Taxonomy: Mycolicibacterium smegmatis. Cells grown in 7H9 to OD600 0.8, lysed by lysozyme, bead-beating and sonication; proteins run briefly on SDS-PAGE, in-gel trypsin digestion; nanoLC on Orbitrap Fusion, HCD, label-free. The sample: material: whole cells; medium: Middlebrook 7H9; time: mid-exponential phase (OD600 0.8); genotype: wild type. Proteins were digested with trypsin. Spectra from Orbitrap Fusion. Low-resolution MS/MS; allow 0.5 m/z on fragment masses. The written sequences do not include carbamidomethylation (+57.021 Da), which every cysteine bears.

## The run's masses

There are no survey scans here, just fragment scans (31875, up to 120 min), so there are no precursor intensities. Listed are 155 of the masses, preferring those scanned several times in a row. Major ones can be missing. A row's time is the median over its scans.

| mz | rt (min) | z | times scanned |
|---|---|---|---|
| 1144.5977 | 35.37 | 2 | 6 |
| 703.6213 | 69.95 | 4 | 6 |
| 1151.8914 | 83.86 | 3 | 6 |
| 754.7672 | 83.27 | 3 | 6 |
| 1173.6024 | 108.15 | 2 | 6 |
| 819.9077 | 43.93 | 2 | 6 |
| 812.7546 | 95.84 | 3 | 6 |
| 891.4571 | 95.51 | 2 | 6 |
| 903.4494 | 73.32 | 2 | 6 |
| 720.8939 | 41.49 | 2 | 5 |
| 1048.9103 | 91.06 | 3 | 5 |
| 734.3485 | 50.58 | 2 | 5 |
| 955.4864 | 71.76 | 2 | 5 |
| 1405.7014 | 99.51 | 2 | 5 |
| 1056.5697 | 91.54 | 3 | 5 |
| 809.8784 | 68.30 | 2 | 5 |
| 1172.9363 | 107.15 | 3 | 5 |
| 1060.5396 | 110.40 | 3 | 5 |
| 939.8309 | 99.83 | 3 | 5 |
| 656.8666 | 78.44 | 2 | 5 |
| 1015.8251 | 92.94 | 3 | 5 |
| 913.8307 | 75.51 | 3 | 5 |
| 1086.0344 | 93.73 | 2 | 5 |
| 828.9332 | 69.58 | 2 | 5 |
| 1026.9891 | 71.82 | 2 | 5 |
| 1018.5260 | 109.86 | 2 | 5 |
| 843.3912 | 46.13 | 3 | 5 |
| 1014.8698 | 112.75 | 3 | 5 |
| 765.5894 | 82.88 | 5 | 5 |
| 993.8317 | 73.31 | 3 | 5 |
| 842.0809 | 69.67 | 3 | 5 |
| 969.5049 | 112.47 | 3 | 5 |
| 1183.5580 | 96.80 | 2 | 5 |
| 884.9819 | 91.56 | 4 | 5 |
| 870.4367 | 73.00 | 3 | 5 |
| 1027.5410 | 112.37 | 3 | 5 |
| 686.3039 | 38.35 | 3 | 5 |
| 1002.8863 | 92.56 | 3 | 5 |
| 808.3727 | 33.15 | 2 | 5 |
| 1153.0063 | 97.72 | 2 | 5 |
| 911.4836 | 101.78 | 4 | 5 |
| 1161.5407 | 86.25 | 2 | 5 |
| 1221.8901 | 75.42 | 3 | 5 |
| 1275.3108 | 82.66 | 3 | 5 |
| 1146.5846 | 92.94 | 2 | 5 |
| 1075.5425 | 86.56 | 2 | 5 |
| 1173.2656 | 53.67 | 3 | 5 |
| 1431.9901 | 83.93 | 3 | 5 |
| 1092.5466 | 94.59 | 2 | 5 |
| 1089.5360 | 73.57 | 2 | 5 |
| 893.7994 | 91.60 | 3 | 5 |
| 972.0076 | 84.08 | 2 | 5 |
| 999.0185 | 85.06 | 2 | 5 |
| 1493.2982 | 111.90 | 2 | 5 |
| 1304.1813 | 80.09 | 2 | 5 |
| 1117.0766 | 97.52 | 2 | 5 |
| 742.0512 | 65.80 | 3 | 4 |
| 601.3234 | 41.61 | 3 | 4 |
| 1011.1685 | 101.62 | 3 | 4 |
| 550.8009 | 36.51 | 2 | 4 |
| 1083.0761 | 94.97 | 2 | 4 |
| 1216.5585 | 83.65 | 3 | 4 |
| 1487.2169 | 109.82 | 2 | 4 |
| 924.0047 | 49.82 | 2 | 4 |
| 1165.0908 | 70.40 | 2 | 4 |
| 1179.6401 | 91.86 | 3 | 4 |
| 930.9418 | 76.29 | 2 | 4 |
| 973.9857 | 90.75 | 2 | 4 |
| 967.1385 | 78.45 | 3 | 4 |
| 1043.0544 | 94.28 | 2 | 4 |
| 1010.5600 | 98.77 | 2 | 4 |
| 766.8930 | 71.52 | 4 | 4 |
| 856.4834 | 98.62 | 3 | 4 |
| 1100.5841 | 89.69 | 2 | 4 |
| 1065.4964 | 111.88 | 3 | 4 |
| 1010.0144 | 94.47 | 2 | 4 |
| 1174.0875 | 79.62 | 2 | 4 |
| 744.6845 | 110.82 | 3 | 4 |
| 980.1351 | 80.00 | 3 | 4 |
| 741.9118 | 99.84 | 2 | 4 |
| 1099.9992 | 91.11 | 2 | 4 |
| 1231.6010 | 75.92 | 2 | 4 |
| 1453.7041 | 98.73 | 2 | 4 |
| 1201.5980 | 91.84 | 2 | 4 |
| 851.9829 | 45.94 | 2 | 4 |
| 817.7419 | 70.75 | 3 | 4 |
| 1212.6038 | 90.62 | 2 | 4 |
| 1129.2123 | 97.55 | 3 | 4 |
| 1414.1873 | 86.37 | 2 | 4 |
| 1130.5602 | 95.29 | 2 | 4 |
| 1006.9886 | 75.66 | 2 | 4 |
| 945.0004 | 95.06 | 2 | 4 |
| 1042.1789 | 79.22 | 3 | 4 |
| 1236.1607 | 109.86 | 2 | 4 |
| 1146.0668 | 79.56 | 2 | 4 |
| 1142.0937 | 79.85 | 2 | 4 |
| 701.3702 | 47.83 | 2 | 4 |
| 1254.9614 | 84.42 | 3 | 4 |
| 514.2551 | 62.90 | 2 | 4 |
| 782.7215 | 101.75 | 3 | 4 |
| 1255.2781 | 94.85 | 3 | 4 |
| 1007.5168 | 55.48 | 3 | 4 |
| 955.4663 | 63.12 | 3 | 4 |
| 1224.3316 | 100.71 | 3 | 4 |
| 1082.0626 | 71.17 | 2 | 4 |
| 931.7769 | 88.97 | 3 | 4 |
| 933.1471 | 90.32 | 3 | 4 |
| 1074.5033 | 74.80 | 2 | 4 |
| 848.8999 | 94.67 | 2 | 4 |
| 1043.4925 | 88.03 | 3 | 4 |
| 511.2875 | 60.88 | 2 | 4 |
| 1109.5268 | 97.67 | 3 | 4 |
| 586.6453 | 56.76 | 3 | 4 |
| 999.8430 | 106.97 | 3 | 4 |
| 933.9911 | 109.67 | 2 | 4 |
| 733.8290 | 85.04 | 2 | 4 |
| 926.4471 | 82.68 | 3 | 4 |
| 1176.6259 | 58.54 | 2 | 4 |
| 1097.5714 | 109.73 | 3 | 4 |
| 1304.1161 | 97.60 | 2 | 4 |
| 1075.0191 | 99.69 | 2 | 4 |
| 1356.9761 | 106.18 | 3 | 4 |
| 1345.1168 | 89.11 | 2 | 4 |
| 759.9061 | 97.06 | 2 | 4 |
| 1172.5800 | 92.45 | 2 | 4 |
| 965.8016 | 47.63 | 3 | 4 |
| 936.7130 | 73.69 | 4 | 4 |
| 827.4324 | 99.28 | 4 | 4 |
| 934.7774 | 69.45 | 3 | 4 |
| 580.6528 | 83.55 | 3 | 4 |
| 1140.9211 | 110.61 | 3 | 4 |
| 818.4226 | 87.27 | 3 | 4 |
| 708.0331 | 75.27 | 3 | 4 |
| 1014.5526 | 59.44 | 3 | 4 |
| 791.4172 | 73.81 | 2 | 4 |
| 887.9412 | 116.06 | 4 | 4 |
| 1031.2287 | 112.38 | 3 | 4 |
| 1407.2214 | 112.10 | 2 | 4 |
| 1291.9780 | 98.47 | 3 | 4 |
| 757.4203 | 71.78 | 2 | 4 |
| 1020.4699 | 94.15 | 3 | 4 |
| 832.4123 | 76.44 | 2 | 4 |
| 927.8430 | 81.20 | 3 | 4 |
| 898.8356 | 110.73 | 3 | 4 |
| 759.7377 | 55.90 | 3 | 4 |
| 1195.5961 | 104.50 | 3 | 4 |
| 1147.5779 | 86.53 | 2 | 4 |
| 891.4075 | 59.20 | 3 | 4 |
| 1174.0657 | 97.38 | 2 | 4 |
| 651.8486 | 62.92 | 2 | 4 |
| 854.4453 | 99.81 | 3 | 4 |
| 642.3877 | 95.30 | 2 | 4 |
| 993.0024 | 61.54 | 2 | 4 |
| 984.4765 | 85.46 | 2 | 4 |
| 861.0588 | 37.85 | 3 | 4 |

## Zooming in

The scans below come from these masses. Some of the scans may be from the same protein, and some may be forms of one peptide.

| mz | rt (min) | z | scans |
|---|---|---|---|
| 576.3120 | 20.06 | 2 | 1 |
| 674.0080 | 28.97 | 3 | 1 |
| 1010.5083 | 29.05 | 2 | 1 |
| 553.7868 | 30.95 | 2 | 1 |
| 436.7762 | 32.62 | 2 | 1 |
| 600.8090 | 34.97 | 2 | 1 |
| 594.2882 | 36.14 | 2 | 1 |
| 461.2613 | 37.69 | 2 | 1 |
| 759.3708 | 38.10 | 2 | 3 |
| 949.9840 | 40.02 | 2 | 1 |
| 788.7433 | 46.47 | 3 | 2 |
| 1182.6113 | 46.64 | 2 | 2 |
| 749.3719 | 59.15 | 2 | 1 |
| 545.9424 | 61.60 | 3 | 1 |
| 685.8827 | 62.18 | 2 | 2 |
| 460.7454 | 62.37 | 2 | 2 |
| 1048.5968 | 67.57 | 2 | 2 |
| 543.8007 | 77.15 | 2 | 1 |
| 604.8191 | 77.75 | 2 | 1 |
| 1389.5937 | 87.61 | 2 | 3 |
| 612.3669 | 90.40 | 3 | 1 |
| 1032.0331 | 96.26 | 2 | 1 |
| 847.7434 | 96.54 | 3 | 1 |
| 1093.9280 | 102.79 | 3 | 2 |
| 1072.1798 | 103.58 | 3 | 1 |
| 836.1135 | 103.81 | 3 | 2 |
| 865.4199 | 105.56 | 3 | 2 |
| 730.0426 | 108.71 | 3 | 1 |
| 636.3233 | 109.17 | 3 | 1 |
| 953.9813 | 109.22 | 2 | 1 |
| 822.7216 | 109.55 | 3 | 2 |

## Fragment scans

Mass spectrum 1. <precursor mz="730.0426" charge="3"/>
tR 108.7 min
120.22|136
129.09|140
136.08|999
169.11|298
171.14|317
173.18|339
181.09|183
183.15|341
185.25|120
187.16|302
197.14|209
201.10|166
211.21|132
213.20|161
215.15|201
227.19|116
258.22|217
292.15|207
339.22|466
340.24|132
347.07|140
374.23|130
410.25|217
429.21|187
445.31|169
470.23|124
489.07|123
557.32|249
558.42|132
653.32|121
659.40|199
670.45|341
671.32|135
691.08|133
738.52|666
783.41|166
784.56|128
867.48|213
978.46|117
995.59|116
Assignment: APEEVLEDVIDGYVTIAGAAR
Est. probability: 90%
Competing matches: n/a
Ions assigned: 374.23 [y4] | 445.31 [y5] | 659.40 [y7] | 978.46 [y10] | 653.32 [y13²⁺] | 169.11 [b2] | 136.08 [immonium Y]

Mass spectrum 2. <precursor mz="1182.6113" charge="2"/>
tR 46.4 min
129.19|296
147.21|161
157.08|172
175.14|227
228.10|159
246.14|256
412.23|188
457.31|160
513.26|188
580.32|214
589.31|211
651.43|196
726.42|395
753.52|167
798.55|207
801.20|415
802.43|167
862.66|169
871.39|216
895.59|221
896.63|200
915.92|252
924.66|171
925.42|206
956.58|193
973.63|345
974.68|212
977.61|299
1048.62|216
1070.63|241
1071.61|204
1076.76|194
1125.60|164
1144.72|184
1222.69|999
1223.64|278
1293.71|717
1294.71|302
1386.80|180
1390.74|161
Assignment: ALSSAGNGNVTVAPTGAGIHEVDVK
Est. probability: 90%
Competing matches: n/a
Ions assigned: 147.21 [y1] | 246.14 [y2] | 589.31 [y5] | 726.42 [y6] | 1125.60 [y11] | 1222.69 [y12] | 1293.71 [y13] | 871.39 [b10] | 1071.61 [b12] | 129.19 [y1-H2O] | 412.23 [b5-H2O] | 157.08 [a2] | 1223.64 [y12 M+1] | 1294.71 [y13 M+1]

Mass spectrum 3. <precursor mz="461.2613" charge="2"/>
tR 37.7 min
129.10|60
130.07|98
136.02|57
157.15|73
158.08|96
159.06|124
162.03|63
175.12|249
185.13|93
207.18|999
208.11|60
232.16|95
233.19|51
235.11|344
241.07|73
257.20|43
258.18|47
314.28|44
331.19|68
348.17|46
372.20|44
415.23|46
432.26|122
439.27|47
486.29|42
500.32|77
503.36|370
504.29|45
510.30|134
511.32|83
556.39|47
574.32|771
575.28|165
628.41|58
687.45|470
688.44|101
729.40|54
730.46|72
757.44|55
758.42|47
Assignment: SFIAATGVR
Est. probability: 99%
Competing matches: n/a
Ions assigned: 175.12 [y1] | 331.19 [y3] | 432.26 [y4] | 503.36 [y5] | 574.32 [y6] | 687.45 [y7] | 235.11 [b2] | 348.17 [b3] | 157.15 [y1-H2O] | 158.08 [y1-NH3] | 257.20 [y2-NH3] | 314.28 [y3-NH3] | 415.23 [y4-NH3] | 486.29 [y5-NH3] | 556.39 [y6-H2O] | 729.40 [b8-H2O] | 207.18 [a2] | 504.29 [y5 M+1] | 575.28 [y6 M+1] | 688.44 [y7 M+1]

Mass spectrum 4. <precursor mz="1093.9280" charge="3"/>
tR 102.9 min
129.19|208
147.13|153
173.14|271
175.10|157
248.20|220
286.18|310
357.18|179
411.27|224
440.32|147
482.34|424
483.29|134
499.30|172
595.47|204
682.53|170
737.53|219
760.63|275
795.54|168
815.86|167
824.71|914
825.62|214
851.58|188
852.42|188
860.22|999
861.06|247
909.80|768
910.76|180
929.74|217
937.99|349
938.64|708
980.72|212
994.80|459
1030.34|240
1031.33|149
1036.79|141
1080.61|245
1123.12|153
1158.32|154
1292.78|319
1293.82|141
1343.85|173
Assignment: TALATLDHTRPTIGAQAVGIAQGALDAAIAYTK
Est. probability: 99%
Competing matches: n/a
Ions assigned: 147.13 [y1] | 248.20 [y2] | 411.27 [y3] | 482.34 [y4] | 595.47 [y5] | 737.53 [y7] | 1292.78 [y13] | 173.14 [b2] | 286.18 [b3] | 357.18 [b4] | 1080.61 [b10] | 760.63 [b15²⁺] | 824.71 [b16²⁺] | 860.22 [b17²⁺] | 909.80 [b18²⁺] | 937.99 [b19²⁺] | 994.80 [b20²⁺] | 1030.34 [b21²⁺] | 1158.32 [b24²⁺] | 129.19 [y1-H2O] | 440.32 [b5-H2O] | 795.54 [a8] | 1036.79 [y31³⁺ or y10] | 483.29 [y4 M+1] | 1293.82 [y13 M+1]

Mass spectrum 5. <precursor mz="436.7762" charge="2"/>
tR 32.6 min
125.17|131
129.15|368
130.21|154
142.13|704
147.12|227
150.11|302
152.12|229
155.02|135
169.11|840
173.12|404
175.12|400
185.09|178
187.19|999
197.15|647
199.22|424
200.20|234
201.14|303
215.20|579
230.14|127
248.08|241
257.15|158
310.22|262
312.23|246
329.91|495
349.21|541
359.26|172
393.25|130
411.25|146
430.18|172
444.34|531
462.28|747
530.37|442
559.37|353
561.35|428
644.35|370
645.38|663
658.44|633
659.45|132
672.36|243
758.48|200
Assignment: LTPVLTTK
Est. probability: 99%
Competing matches: n/a
Ions assigned: 147.12 [y1] | 248.08 [y2] | 349.21 [y3] | 462.28 [y4] | 561.35 [y5] | 658.44 [y6] | 329.91 [y6²⁺] | 215.20 [b2] | 312.23 [b3] | 411.25 [b4] | 129.15 [y1-H2O] | 230.14 [y2-H2O] | 197.15 [b2-H2O] | 393.25 [b4-H2O] | 187.19 [a2] | 659.45 [y6 M+1]

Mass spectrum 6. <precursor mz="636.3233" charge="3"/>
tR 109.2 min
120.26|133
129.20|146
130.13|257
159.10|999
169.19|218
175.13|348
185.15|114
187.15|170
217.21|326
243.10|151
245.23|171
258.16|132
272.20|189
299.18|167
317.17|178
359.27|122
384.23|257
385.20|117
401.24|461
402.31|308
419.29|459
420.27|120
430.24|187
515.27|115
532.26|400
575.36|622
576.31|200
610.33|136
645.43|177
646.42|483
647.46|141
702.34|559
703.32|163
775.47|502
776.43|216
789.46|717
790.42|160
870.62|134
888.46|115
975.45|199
Assignment: IMNAIFELWSGIMPER
Est. probability: 99%
Competing matches: n/a
Ions assigned: 175.13 [y1] | 401.24 [y3] | 532.26 [y4] | 645.43 [y5] | 702.34 [y6] | 789.46 [y7] | 975.45 [y8] | 245.23 [b2] | 359.27 [b3] | 430.24 [b4] | 272.20 [b5²⁺] | 384.23 [y3-NH3] | 515.27 [y4-NH3] | 888.46 [y15-H2O²⁺] | 217.21 [a2] | 159.10 [immonium W] | 703.32 [y6 M+1] | 790.42 [y7 M+1]

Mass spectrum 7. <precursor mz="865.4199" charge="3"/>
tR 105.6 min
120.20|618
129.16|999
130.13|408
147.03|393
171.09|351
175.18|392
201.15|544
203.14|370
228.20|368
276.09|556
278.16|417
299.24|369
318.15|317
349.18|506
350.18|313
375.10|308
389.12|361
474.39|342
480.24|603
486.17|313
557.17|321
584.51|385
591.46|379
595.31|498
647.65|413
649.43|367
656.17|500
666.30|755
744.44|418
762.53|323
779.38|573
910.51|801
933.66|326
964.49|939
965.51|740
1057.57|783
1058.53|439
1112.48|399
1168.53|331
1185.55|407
Assignment: KQFGTSISDFQAVQFMLADMAMK
Est. probability: 99%
Competing matches: n/a
Ions assigned: 147.03 [y1] | 278.16 [y2] | 349.18 [y3] | 480.24 [y4] | 595.31 [y5] | 666.30 [y6] | 779.38 [y7] | 910.51 [y8] | 1057.57 [y9] | 1185.55 [y10] | 649.43 [b6] | 762.53 [b7] | 964.49 [b9] | 656.17 [b12²⁺] | 744.44 [b7-H2O] | 129.16 [y1-H2O or b2²⁺] | 120.20 [immonium F] | 965.51 [b9 M+1] | 1058.53 [y9 M+1]

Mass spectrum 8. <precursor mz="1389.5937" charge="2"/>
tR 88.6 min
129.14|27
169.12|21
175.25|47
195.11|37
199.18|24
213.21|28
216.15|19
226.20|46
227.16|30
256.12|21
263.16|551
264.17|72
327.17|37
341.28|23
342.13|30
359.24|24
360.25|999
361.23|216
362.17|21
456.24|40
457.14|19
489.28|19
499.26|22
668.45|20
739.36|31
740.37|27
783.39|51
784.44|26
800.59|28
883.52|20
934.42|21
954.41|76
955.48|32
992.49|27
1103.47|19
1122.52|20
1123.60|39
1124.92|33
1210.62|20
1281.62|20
Assignment: QSEPKDDPWGSAPASGSFSGADDEPPF
Est. probability: 60%
Competing matches: n/a
Ions assigned: 263.16 [y2] | 360.25 [y3] | 489.28 [y4] | 934.42 [y9] | 216.15 [b2] | 800.59 [b7] | 342.13 [y3-H2O] | 199.18 [b2-NH3] | 327.17 [b3-H2O] | 668.45 [b6-NH3] | 783.39 [b7-NH3] | 1122.52 [b10-H2O] | 1123.60 [b10-NH3] | 1210.62 [b11-NH3] | 1281.62 [b12-NH3] | 361.23 [y3 M+1] | 784.44 [b7-NH3 M+1]

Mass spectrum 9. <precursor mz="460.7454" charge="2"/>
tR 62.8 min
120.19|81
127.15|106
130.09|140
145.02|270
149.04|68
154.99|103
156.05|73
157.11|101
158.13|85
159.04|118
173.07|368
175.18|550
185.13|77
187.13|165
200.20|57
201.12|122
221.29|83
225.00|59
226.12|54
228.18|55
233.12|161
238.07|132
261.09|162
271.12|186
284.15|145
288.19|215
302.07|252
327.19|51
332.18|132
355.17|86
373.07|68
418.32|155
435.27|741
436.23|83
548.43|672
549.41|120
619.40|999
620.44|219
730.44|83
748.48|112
Assignment: DGEALFLR
Est. probability: 99%
Competing matches: n/a
Ions assigned: 175.18 [y1] | 288.19 [y2] | 435.27 [y3] | 548.43 [y4] | 619.40 [y5] | 748.48 [y6] | 173.07 [b2] | 302.07 [b3] | 373.07 [b4] | 157.11 [y1-H2O] | 418.32 [y3-NH3] | 730.44 [y6-H2O] | 154.99 [b2-H2O] | 284.15 [b3-H2O] | 355.17 [b4-H2O] | 145.02 [a2] | 120.19 [immonium F] | 436.23 [y3 M+1] | 549.41 [y4 M+1] | 620.44 [y5 M+1]

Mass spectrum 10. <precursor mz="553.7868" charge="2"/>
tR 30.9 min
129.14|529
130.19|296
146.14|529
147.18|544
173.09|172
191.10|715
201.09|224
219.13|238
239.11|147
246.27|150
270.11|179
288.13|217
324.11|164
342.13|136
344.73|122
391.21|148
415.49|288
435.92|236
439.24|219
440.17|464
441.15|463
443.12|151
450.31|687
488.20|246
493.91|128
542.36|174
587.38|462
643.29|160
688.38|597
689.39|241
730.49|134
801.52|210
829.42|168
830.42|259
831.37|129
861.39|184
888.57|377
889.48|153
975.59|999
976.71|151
Assignment: MSSLTHGFVK
Est. probability: 99%
Competing matches: n/a
Ions assigned: 147.18 [y1] | 246.27 [y2] | 450.31 [y4] | 587.38 [y5] | 688.38 [y6] | 344.73 [y6²⁺] | 801.52 [y7] | 888.57 [y8] | 975.59 [y9] | 219.13 [b2] | 861.39 [b8] | 129.14 [y1-H2O] | 435.92 [y8-H2O²⁺] | 201.09 [b2-H2O] | 288.13 [b3-H2O] | 191.10 [a2] | 391.21 [a4] | 689.39 [y6 M+1] | 889.48 [y8 M+1] | 976.71 [y9 M+1]

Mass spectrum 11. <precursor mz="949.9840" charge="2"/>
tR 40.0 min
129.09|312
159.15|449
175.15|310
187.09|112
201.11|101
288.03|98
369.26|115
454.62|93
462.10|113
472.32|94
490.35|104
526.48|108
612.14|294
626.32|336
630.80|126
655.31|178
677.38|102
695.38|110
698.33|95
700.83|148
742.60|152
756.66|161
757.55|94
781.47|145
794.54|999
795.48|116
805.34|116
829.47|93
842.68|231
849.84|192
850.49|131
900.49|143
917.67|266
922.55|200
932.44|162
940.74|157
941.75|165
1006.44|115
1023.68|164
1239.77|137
Assignment: VTWTGDSETKPAPGPLSR
Est. probability: 99%
Competing matches: n/a
Ions assigned: 175.15 [y1] | 472.32 [y4] | 626.32 [y6] | 794.54 [y8] | 922.55 [y9] | 462.10 [y9²⁺] | 1023.68 [y10] | 1239.77 [y12] | 900.49 [y17²⁺] | 201.11 [b2] | 369.26 [b3-H2O] | 159.15 [immonium W] | 795.48 [y8 M+1]

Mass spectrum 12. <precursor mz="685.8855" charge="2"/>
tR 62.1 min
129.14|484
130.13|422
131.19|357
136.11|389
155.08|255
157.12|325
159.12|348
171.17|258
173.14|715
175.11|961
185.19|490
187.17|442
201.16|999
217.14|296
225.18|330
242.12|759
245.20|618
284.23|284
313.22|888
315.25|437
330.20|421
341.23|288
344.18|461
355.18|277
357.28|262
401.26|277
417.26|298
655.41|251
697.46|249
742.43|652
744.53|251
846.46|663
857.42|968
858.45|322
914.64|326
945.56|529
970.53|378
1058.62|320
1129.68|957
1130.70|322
Assignment: IQALVNTVDLER
Est. probability: 99%
Competing matches: n/a
Ions assigned: 175.11 [y1] | 417.26 [y3] | 846.46 [y7] | 945.56 [y8] | 1058.62 [y9] | 1129.68 [y10] | 242.12 [b2] | 313.22 [b3] | 157.12 [y1-H2O] | 225.18 [b2-NH3] | 1130.70 [y10 M+1]

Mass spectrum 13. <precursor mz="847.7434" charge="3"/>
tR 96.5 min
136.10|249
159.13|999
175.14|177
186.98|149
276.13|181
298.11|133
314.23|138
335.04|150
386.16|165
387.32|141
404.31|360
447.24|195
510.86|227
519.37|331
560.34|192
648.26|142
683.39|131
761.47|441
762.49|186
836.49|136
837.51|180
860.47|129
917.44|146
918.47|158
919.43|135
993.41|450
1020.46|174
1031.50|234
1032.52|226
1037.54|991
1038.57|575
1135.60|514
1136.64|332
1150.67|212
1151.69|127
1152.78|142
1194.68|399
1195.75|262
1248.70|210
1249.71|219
Assignment: AAWGGNPSFDLFQLPEEHQELR
Est. probability: 60%
Competing matches: n/a
Ions assigned: 175.14 [y1] | 1037.54 [y8] | 519.37 [y8²⁺] | 1150.67 [y9] | 993.41 [y16²⁺] | 386.16 [b4] | 1020.46 [y8-NH3] | 860.47 [a9] | 159.13 [immonium W] | 1038.57 [y8 M+1] | 1151.69 [y9 M+1]

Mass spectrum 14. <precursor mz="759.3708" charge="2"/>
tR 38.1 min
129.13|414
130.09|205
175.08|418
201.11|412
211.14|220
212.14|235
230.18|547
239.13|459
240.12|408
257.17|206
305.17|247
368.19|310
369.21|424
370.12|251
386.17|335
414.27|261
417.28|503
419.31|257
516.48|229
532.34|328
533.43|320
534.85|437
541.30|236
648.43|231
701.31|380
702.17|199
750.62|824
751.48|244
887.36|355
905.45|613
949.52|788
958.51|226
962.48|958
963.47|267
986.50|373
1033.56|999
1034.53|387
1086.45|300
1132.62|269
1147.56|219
Assignment: ARADGDDWVLNGTK
Est. probability: 90%
Competing matches: n/a
Ions assigned: 305.17 [y3] | 419.31 [y4] | 532.34 [y5] | 414.27 [b4] | 701.31 [b7] | 887.36 [b8] | 986.50 [b9] | 129.13 [y1-H2O] | 211.14 [b2-NH3] | 958.51 [a9] | 750.62 [precursor-H2O²⁺] | 702.17 [b7 M+1]

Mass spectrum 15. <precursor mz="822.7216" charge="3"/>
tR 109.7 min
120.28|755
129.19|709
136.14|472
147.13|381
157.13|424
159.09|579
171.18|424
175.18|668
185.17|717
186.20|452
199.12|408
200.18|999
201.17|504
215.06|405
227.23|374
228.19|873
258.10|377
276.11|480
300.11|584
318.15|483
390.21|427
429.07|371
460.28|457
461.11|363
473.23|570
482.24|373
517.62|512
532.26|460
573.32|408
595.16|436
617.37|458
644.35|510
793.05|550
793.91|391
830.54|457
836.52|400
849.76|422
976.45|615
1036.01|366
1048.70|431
Compared with scan 7, the neutral mass is about 128.09 Da lighter. Shared peaks include scan 7's y1 and y5. Shifted by that mass: that scan's b9 to 836.52 (b8 here).
Assignment: QFGTSISDFQAVQFMLADMAMK
Est. probability: 90%
Competing matches: n/a
Ions assigned: 147.13 [y1] | 595.16 [y5] | 276.11 [b2] | 836.52 [b8] | 129.19 [y1-H2O] | 120.28 [immonium F]

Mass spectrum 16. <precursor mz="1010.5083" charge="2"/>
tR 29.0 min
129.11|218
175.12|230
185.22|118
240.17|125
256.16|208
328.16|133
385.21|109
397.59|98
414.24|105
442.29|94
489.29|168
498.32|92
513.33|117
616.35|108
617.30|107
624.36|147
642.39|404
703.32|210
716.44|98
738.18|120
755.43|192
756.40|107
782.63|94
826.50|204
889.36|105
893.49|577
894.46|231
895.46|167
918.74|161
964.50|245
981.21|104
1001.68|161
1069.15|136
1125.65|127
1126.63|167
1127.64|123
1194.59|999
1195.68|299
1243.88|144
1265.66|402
Assignment: ALAEKEIAPHAADVDENAR
Est. probability: 99%
Competing matches: n/a
Ions assigned: 175.12 [y1] | 489.29 [y4] | 703.32 [y6] | 889.36 [y8] | 1194.59 [y11] | 1265.66 [y12] | 918.74 [y17²⁺] | 185.22 [b2] | 256.16 [b3] | 385.21 [b4] | 513.33 [b5] | 642.39 [b6] | 755.43 [b7] | 826.50 [b8] | 624.36 [b6-H2O] | 1001.68 [precursor-H2O²⁺] | 756.40 [b7 M+1] | 1195.68 [y11 M+1]

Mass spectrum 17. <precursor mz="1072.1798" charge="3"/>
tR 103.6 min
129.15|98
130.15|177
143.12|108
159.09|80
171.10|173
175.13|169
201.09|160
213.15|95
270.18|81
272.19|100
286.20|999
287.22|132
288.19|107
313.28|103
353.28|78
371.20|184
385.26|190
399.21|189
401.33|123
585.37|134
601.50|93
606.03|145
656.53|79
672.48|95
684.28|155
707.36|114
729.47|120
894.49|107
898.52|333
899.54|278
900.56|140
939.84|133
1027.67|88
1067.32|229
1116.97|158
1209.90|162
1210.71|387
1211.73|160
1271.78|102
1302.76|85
Assignment: VADLPDGEWVTEDFLDSDPSKPEGMVPIR
Est. probability: 99%
Competing matches: n/a
Ions assigned: 175.13 [y1] | 288.19 [y2] | 385.26 [y3] | 672.48 [y6] | 401.33 [y7²⁺] | 898.52 [y8] | 1210.71 [y11] | 606.03 [y11²⁺] | 707.36 [y13²⁺] | 894.49 [y16²⁺] | 1067.32 [y19²⁺] | 1116.97 [y20²⁺] | 1209.90 [y21²⁺] | 1302.76 [y23²⁺] | 939.84 [y25³⁺] | 171.10 [b2] | 286.20 [b3] | 399.21 [b4] | 270.18 [y2-H2O] | 143.12 [a2] | 371.20 [a4] | 159.09 [immonium W] | 1211.73 [y11 M+1]

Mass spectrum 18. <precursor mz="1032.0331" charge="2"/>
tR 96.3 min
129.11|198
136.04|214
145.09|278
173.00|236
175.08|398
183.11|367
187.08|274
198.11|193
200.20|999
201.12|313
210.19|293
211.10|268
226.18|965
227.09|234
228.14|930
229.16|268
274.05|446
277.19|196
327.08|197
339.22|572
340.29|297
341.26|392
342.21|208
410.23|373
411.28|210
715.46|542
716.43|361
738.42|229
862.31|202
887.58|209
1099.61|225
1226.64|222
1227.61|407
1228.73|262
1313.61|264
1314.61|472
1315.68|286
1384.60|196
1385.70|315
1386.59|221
Assignment: QVLPQLASGAAMASYALSER
Est. probability: 90%
Competing matches: n/a
Ions assigned: 175.08 [y1] | 738.42 [y6] | 1226.64 [y12] | 1313.61 [y13] | 1384.60 [y14] | 862.31 [y17²⁺] | 228.14 [b2] | 341.26 [b3] | 210.19 [b2-H2O] | 200.20 [a2] | 410.23 [a4] | 136.04 [immonium Y]

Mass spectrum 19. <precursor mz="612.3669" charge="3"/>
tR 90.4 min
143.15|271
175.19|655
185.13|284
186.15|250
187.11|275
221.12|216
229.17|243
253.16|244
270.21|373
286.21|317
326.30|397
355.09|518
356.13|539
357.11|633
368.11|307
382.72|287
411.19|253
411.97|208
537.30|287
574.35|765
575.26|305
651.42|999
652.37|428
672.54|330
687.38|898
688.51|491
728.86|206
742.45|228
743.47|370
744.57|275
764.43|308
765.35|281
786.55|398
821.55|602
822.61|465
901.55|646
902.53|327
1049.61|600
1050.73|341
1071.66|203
Assignment: LRPAVNLGLDVLNTALR
Est. probability: 99%
Competing matches: n/a
Ions assigned: 175.19 [y1] | 574.35 [y5] | 687.38 [y6] | 786.55 [y7] | 901.55 [y8] | 1071.66 [y10] | 270.21 [b2] | 537.30 [b5] | 651.42 [b6] | 326.30 [b6²⁺] | 764.43 [b7] | 382.72 [b7²⁺] | 821.55 [b8] | 411.19 [b8²⁺] | 1049.61 [b10] | 253.16 [b2-NH3] | 575.26 [y5 M+1] | 652.37 [b6 M+1] | 902.53 [y8 M+1] | 1050.73 [b10 M+1]

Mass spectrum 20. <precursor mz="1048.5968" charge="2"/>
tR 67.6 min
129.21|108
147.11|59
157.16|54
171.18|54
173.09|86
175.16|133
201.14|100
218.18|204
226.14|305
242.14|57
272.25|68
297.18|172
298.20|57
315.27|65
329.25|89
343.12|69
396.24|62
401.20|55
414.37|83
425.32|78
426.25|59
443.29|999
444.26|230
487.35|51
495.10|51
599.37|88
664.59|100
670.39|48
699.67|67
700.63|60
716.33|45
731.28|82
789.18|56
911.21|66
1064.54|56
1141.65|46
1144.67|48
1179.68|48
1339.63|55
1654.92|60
Assignment: TVAAAVFTRPEIAAVGVPQAK
Est. probability: 99%
Competing matches: n/a
Ions assigned: 147.11 [y1] | 218.18 [y2] | 443.29 [y4] | 599.37 [y6] | 1179.68 [y12] | 201.14 [b2] | 272.25 [b3] | 343.12 [b4] | 414.37 [b5] | 664.59 [b13²⁺] | 129.21 [y1-H2O] | 329.25 [y3-NH3] | 425.32 [y4-H2O] | 1064.54 [y11-H2O] | 396.24 [b5-H2O] | 173.09 [a2] | 315.27 [a4] | 444.26 [y4 M+1]

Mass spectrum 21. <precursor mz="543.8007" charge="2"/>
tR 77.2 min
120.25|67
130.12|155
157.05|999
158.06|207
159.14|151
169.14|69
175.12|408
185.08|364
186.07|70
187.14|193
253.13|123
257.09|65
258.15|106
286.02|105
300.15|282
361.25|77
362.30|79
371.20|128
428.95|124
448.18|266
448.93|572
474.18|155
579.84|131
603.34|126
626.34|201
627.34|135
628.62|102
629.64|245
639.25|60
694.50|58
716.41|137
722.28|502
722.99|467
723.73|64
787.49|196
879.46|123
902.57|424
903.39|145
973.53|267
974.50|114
Assignment: IADALEIWR
Est. probability: 99%
Competing matches: n/a
Ions assigned: 175.12 [y1] | 361.25 [y2] | 474.18 [y3] | 603.34 [y4] | 716.41 [y5] | 787.49 [y6] | 902.57 [y7] | 973.53 [y8] | 185.08 [b2] | 300.15 [b3] | 371.20 [b4] | 157.05 [a2] | 159.14 [immonium W] | 903.39 [y7 M+1] | 974.50 [y8 M+1]

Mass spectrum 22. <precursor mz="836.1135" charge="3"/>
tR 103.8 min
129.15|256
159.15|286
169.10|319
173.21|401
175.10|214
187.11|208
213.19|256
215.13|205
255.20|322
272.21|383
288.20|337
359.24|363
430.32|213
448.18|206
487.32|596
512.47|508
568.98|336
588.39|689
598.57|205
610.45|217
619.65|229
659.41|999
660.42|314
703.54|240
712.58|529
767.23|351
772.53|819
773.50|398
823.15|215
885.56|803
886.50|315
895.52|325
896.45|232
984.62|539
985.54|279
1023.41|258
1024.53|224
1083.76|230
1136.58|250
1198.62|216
Assignment: VTGHDGTVQQLTADVVLIATGASPR
Est. probability: 99%
Competing matches: n/a
Ions assigned: 175.10 [y1] | 272.21 [y2] | 359.24 [y3] | 430.32 [y4] | 487.32 [y5] | 588.39 [y6] | 659.41 [y7] | 772.53 [y8] | 885.56 [y9] | 984.62 [y10] | 1083.76 [y11] | 1198.62 [y12] | 895.52 [b9] | 448.18 [b9²⁺] | 1023.41 [b10] | 512.47 [b10²⁺] | 1136.58 [b11] | 568.98 [b11²⁺] | 619.65 [b12²⁺] | 712.58 [b14²⁺] | 610.45 [b12-H2O²⁺] | 703.54 [b14-H2O²⁺] | 173.21 [a2] | 660.42 [y7 M+1] | 773.50 [y8 M+1] | 886.50 [y9 M+1] | 896.45 [b9 M+1] | 985.54 [y10 M+1]

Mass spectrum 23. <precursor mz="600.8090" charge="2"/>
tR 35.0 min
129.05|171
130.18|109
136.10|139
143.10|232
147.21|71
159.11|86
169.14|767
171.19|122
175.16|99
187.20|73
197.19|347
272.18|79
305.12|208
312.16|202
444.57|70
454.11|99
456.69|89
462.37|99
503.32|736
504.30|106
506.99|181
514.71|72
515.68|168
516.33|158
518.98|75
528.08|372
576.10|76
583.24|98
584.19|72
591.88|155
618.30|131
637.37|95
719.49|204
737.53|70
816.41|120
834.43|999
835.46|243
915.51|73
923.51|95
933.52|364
Assignment: GLPVDTDPTTGK
Est. probability: 99%
Competing matches: n/a
Ions assigned: 147.21 [y1] | 305.12 [y3] | 503.32 [y5] | 618.30 [y6] | 719.49 [y7] | 834.43 [y8] | 933.52 [y9] | 171.19 [b2] | 583.24 [b6] | 129.05 [y1-H2O] | 187.20 [y2-NH3] | 816.41 [y8-H2O] | 915.51 [y9-H2O] | 506.99 [y10-H2O²⁺] | 143.10 [a2] | 591.88 [precursor-H2O²⁺] | 504.30 [y5 M+1] | 835.46 [y8 M+1]

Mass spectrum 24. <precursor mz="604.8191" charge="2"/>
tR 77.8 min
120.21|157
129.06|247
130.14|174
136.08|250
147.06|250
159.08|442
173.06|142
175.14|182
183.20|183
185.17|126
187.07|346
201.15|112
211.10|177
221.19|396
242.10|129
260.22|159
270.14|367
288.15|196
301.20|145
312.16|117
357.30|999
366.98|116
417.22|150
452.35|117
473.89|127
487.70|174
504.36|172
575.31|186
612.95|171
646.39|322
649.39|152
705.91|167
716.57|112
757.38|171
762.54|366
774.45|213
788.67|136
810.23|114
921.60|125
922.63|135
Assignment: DATFQAAFPLK
Est. probability: 99%
Competing matches: n/a
Ions assigned: 147.06 [y1] | 260.22 [y2] | 357.30 [y3] | 504.36 [y4] | 575.31 [y5] | 646.39 [y6] | 774.45 [y7] | 921.60 [y8] | 187.07 [b2] | 288.15 [b3] | 129.06 [y1-H2O] | 242.10 [y2-H2O] | 757.38 [y7-NH3] | 270.14 [b3-H2O] | 417.22 [b4-H2O] | 159.08 [a2] | 120.21 [immonium F]

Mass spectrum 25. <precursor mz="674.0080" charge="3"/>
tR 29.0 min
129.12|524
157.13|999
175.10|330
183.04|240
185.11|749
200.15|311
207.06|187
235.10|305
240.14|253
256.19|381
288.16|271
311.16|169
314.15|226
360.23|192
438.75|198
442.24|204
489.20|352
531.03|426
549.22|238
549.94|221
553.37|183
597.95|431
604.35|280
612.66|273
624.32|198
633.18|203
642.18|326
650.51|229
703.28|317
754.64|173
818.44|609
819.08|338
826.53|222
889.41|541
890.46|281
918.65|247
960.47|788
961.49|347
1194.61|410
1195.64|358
The same neutral mass as scan 16, in a different charge state and at about the same time. Shared peaks include that scan's b6, b8, y1, y4, y6, y8, y11 and y17²⁺.
Assignment: ALAEKEIAPHAADVDENAR
Est. probability: 99%
Competing matches: n/a
Ions assigned: 175.10 [y1] | 360.23 [y3] | 489.20 [y4] | 604.35 [y5] | 703.28 [y6] | 889.41 [y8] | 960.47 [y9] | 549.22 [y10²⁺] | 1194.61 [y11] | 597.95 [y11²⁺] | 633.18 [y12²⁺] | 754.64 [y14²⁺] | 918.65 [y17²⁺] | 612.66 [y17³⁺] | 185.11 [b2] | 256.19 [b3] | 642.18 [b6] | 826.53 [b8] | 531.03 [b10²⁺] | 157.13 [a2 or y1-H2O] | 624.32 [b6-H2O or y12-H2O²⁺] | 650.51 [b13-H2O²⁺ or y18³⁺] | 818.44 [y7 or y15²⁺] | 890.46 [y8 M+1] | 961.49 [y9 M+1] | 1195.64 [y11 M+1]

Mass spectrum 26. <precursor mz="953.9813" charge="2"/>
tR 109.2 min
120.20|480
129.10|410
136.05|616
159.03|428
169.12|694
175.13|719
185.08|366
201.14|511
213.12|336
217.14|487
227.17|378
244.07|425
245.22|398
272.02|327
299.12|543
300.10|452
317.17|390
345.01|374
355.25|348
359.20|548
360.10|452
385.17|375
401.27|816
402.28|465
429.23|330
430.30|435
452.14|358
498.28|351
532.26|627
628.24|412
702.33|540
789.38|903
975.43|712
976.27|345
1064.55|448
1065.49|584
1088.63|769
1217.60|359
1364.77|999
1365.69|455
The same neutral mass as scan 6, in a different charge state and at about the same time. Recurring here: that scan's b3, b4, y1, y3, y4, y6, y7 and y8.
Assignment: IMNAIFELWSGIMPER
Est. probability: 99%
Competing matches: n/a
Ions assigned: 175.13 [y1] | 401.27 [y3] | 532.26 [y4] | 702.33 [y6] | 789.38 [y7] | 975.43 [y8] | 1088.63 [y9] | 1217.60 [y10] | 1364.77 [y11] | 359.20 [b3] | 430.30 [b4] | 227.17 [b2-H2O] | 217.14 [a2] | 120.20 [immonium F] | 159.03 [immonium W] | 976.27 [y8 M+1] | 1365.69 [y11 M+1]

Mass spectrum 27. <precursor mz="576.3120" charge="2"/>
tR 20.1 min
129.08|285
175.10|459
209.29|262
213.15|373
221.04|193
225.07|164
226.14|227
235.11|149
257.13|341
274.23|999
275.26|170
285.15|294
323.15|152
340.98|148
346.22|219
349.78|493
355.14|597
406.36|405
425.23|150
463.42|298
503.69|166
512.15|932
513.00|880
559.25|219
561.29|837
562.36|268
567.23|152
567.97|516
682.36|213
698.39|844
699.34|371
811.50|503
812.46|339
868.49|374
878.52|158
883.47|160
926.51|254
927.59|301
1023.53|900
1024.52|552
Assignment: KPDLHGTEVR
Est. probability: 99%
Competing matches: n/a
Ions assigned: 175.10 [y1] | 274.23 [y2] | 561.29 [y5] | 698.39 [y6] | 349.78 [y6²⁺] | 811.50 [y7] | 406.36 [y7²⁺] | 926.51 [y8] | 1023.53 [y9] | 512.15 [y9²⁺] | 226.14 [b2] | 878.52 [b8] | 209.29 [b2-NH3] | 323.15 [b3-H2O] | 567.23 [precursor-H2O²⁺] | 562.36 [y5 M+1] | 699.34 [y6 M+1] | 812.46 [y7 M+1] | 1024.52 [y9 M+1]

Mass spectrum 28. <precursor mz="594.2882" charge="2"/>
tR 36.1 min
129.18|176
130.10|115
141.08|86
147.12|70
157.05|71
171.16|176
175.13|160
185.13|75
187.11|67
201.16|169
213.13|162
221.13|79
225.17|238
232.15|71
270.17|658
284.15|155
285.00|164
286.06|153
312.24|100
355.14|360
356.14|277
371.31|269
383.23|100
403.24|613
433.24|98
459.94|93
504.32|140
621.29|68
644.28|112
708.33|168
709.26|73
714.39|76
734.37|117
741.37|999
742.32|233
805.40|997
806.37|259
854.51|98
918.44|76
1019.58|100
Assignment: APDVAWDSQAK
Est. probability: 99%
Competing matches: n/a
Ions assigned: 147.12 [y1] | 433.24 [y4] | 734.37 [y6] | 805.40 [y7] | 403.24 [y7²⁺] | 1019.58 [y9] | 284.15 [b3] | 383.23 [b4] | 129.18 [y1-H2O] | 201.16 [y2-NH3] | 141.08 [a2] | 355.14 [a4] | 806.37 [y7 M+1]

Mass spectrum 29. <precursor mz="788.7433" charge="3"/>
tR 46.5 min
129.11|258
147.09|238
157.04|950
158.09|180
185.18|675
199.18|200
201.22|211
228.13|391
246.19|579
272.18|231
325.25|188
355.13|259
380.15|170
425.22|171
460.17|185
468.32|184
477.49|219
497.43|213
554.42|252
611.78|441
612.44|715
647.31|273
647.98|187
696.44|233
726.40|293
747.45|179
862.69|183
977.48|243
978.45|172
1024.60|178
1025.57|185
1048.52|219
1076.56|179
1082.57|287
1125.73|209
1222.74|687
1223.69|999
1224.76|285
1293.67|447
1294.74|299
Same neutral mass as scan 2, in a different charge state and at about the same time. Recurring here: scan 2's y1, y2, y6, y11, y12 and y13.
Assignment: ALSSAGNGNVTVAPTGAGIHEVDVK
Est. probability: 99%
Competing matches: n/a
Ions assigned: 147.09 [y1] | 246.19 [y2] | 460.17 [y4] | 726.40 [y6] | 1024.60 [y10] | 1125.73 [y11] | 1222.74 [y12] | 611.78 [y12²⁺] | 1293.67 [y13] | 647.31 [y13²⁺] | 747.45 [y15²⁺] | 185.18 [b2] | 272.18 [b3] | 129.11 [y1-H2O] | 228.13 [y2-H2O] | 157.04 [a2] | 1294.74 [y13 M+1]

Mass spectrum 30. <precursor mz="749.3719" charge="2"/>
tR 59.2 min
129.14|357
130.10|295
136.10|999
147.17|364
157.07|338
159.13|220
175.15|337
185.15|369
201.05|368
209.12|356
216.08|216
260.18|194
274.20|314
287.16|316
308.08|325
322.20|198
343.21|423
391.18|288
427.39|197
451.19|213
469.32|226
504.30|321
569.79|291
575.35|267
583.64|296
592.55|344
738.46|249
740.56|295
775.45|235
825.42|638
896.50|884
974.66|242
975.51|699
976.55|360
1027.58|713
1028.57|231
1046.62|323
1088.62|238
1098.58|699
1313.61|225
Against scan 18, this peptide measures about 565.32 Da lighter. Recurring here: scan 18's y1, y6 and y13.
Assignment: LASGAAMASYALSER
Est. probability: 99%
Competing matches: n/a
Ions assigned: 175.15 [y1] | 391.18 [y3] | 504.30 [y4] | 575.35 [y5] | 738.46 [y6] | 825.42 [y7] | 896.50 [y8] | 1027.58 [y9] | 1098.58 [y10] | 1313.61 [y13] | 185.15 [b2] | 287.16 [y2-NH3] | 157.07 [a2 or y1-H2O] | 740.56 [precursor-H2O²⁺] | 136.10 [immonium Y] | 1028.57 [y9 M+1]

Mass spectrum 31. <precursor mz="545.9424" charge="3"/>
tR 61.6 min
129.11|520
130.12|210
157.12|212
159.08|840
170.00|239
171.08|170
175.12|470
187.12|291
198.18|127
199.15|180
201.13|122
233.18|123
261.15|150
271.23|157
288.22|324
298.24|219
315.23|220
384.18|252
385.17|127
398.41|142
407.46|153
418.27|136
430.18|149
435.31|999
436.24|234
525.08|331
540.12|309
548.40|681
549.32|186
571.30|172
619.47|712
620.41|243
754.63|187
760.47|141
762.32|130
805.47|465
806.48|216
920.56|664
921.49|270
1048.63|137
Compared with scan 9, the neutral mass is about 715.33 Da heavier. Recurring here: scan 9's y1, y2, y3, y4 and y5.
Assignment: QSGEWKDGEALFLR
Est. probability: 99%
Competing matches: n/a
Ions assigned: 175.12 [y1] | 288.22 [y2] | 435.31 [y3] | 548.40 [y4] | 619.47 [y5] | 805.47 [y7] | 920.56 [y8] | 1048.63 [y9] | 525.08 [y9²⁺] | 754.63 [y13²⁺] | 157.12 [y1-H2O] | 271.23 [y2-NH3] | 418.27 [y3-NH3] | 198.18 [b2-H2O] | 199.15 [b2-NH3] | 384.18 [b4-H2O] | 571.30 [b5-NH3] | 407.46 [b7-H2O²⁺] | 540.12 [precursor-H2O³⁺] | 159.08 [immonium W] | 436.24 [y3 M+1] | 549.32 [y4 M+1] | 620.41 [y5 M+1] | 806.48 [y7 M+1] | 921.49 [y8 M+1]

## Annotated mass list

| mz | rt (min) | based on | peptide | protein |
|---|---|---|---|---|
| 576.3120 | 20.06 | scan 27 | KPDLHGTEVR | topoN |
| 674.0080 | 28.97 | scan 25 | ALAEKEIAPHAADVDENAR | Probable acyl-CoA dehydrogenase fadE25 (A0QTF4) |
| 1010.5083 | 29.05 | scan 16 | ALAEKEIAPHAADVDENAR | Probable acyl-CoA dehydrogenase fadE25 (A0QTF4) |
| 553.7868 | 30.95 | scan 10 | MSSLTHGFVK | NAD(P)H dehydrogenase (quinone) (A0QT69) |
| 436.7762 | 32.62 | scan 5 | LTPVLTTK | N-methylhydantoinase (I7GB01) |
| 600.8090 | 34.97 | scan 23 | GLPVDTDPTTGK | topoN |
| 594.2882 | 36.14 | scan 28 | APDVAWDSQAK | topoN |
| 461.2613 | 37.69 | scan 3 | SFIAATGVR | NAD(P)H dehydrogenase (quinone) (A0QT69) |
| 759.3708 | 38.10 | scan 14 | ARADGDDWVLNGTK | Probable acyl-CoA dehydrogenase fadE25 (A0QTF4) |
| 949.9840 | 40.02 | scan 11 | VTWTGDSETKPAPGPLSR | Zinc finger CGNR domain-containing protein (A0QYC8) |
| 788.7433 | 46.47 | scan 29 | ALSSAGNGNVTVAPTGAGIHEVDVK | MSMEG_5790 |
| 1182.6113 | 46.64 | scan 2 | ALSSAGNGNVTVAPTGAGIHEVDVK | MSMEG_5790 |
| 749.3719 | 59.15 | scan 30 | LASGAAMASYALSER | Probable acyl-CoA dehydrogenase fadE25 (A0QTF4) |
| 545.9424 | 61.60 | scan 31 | QSGEWKDGEALFLR | ssb |
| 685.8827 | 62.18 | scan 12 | IQALVNTVDLER | Zinc finger CGNR domain-containing protein (A0QYC8) |
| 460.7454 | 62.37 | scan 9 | DGEALFLR | ssb |
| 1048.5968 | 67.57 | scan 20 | TVAAAVFTRPEIAAVGVPQAK | NAD(P)H dehydrogenase (quinone) (A0QT69) |
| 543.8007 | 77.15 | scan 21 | IADALEIWR | Monooxygenase (A0QZM7) |
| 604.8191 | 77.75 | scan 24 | DATFQAAFPLK | topoN |
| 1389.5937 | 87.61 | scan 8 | QSEPKDDPWGSAPASGSFSGADDEPPF (uncertain) | ssb, if the peptide is right |
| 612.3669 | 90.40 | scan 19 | LRPAVNLGLDVLNTALR | topoN |
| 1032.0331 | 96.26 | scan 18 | QVLPQLASGAAMASYALSER | Probable acyl-CoA dehydrogenase fadE25 (A0QTF4) |
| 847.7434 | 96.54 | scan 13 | AAWGGNPSFDLFQLPEEHQELR (uncertain) | Probable acyl-CoA dehydrogenase fadE25 (A0QTF4), if the peptide is right |
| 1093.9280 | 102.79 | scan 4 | TALATLDHTRPTIGAQAVGIAQGALDAAIAYTK | Probable acyl-CoA dehydrogenase fadE25 (A0QTF4) |
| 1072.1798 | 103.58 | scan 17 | VADLPDGEWVTEDFLDSDPSKPEGMVPIR | N-methylhydantoinase (I7GB01) |
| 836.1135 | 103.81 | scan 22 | VTGHDGTVQQLTADVVLIATGASPR | NAD(P)H dehydrogenase (quinone) (A0QT69) |
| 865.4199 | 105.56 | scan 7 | KQFGTSISDFQAVQFMLADMAMK | Probable acyl-CoA dehydrogenase fadE25 (A0QTF4) |
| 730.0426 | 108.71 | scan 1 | APEEVLEDVIDGYVTIAGAAR | N-methylhydantoinase (I7GB01) |
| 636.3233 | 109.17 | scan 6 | IMNAIFELWSGIMPER | N-methylhydantoinase (I7GB01) |
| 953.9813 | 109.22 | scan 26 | IMNAIFELWSGIMPER | N-methylhydantoinase (I7GB01) |
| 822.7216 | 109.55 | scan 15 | QFGTSISDFQAVQFMLADMAMK | Probable acyl-CoA dehydrogenase fadE25 (A0QTF4) |

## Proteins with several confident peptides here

- Scans 1, 5, 6, 17 and 26: 4 peptides of N-methylhydantoinase (MSMEI_3878, I7GB01). These scans cover residues 235-263, 350-365, 432-439 and 541-561 of its 656 residues.
- Scans 3, 10, 20 and 22: 4 peptides of NAD(P)H dehydrogenase (quinone) (MSMEG_1735, A0QT69). These scans cover residues 53-61, 133-157, 351-371 and 394-403 of its 471 residues.
- Scans 4, 7, 14, 15, 16, 18, 25 and 30: 7 peptides of Probable acyl-CoA dehydrogenase fadE25 (MSMEG_1821, A0QTF4). These scans cover residues 28-46, 118-137, 150-163, 243-275 and 278-300 of its 389 residues. Scan 13 may belong here too.
- Scans 9 and 31: 2 peptides of Single-stranded DNA-binding protein (ssb, Q9AFI5). These scans cover residues 43-56 of its 165 residues. Scan 8 may belong here too.
- Scans 11 and 12: 2 peptides of Zinc finger CGNR domain-containing protein (MSMEG_3613, A0QYC8). These scans cover residues 2-31 of its 203 residues.
- Scans 19, 23, 24, 27 and 28: 5 peptides of Topoisomerase subunit TopoN (topoN, A0QPN2). These scans cover residues 40-56, 94-105, 198-207, 381-391 and 498-508 of its 698 residues.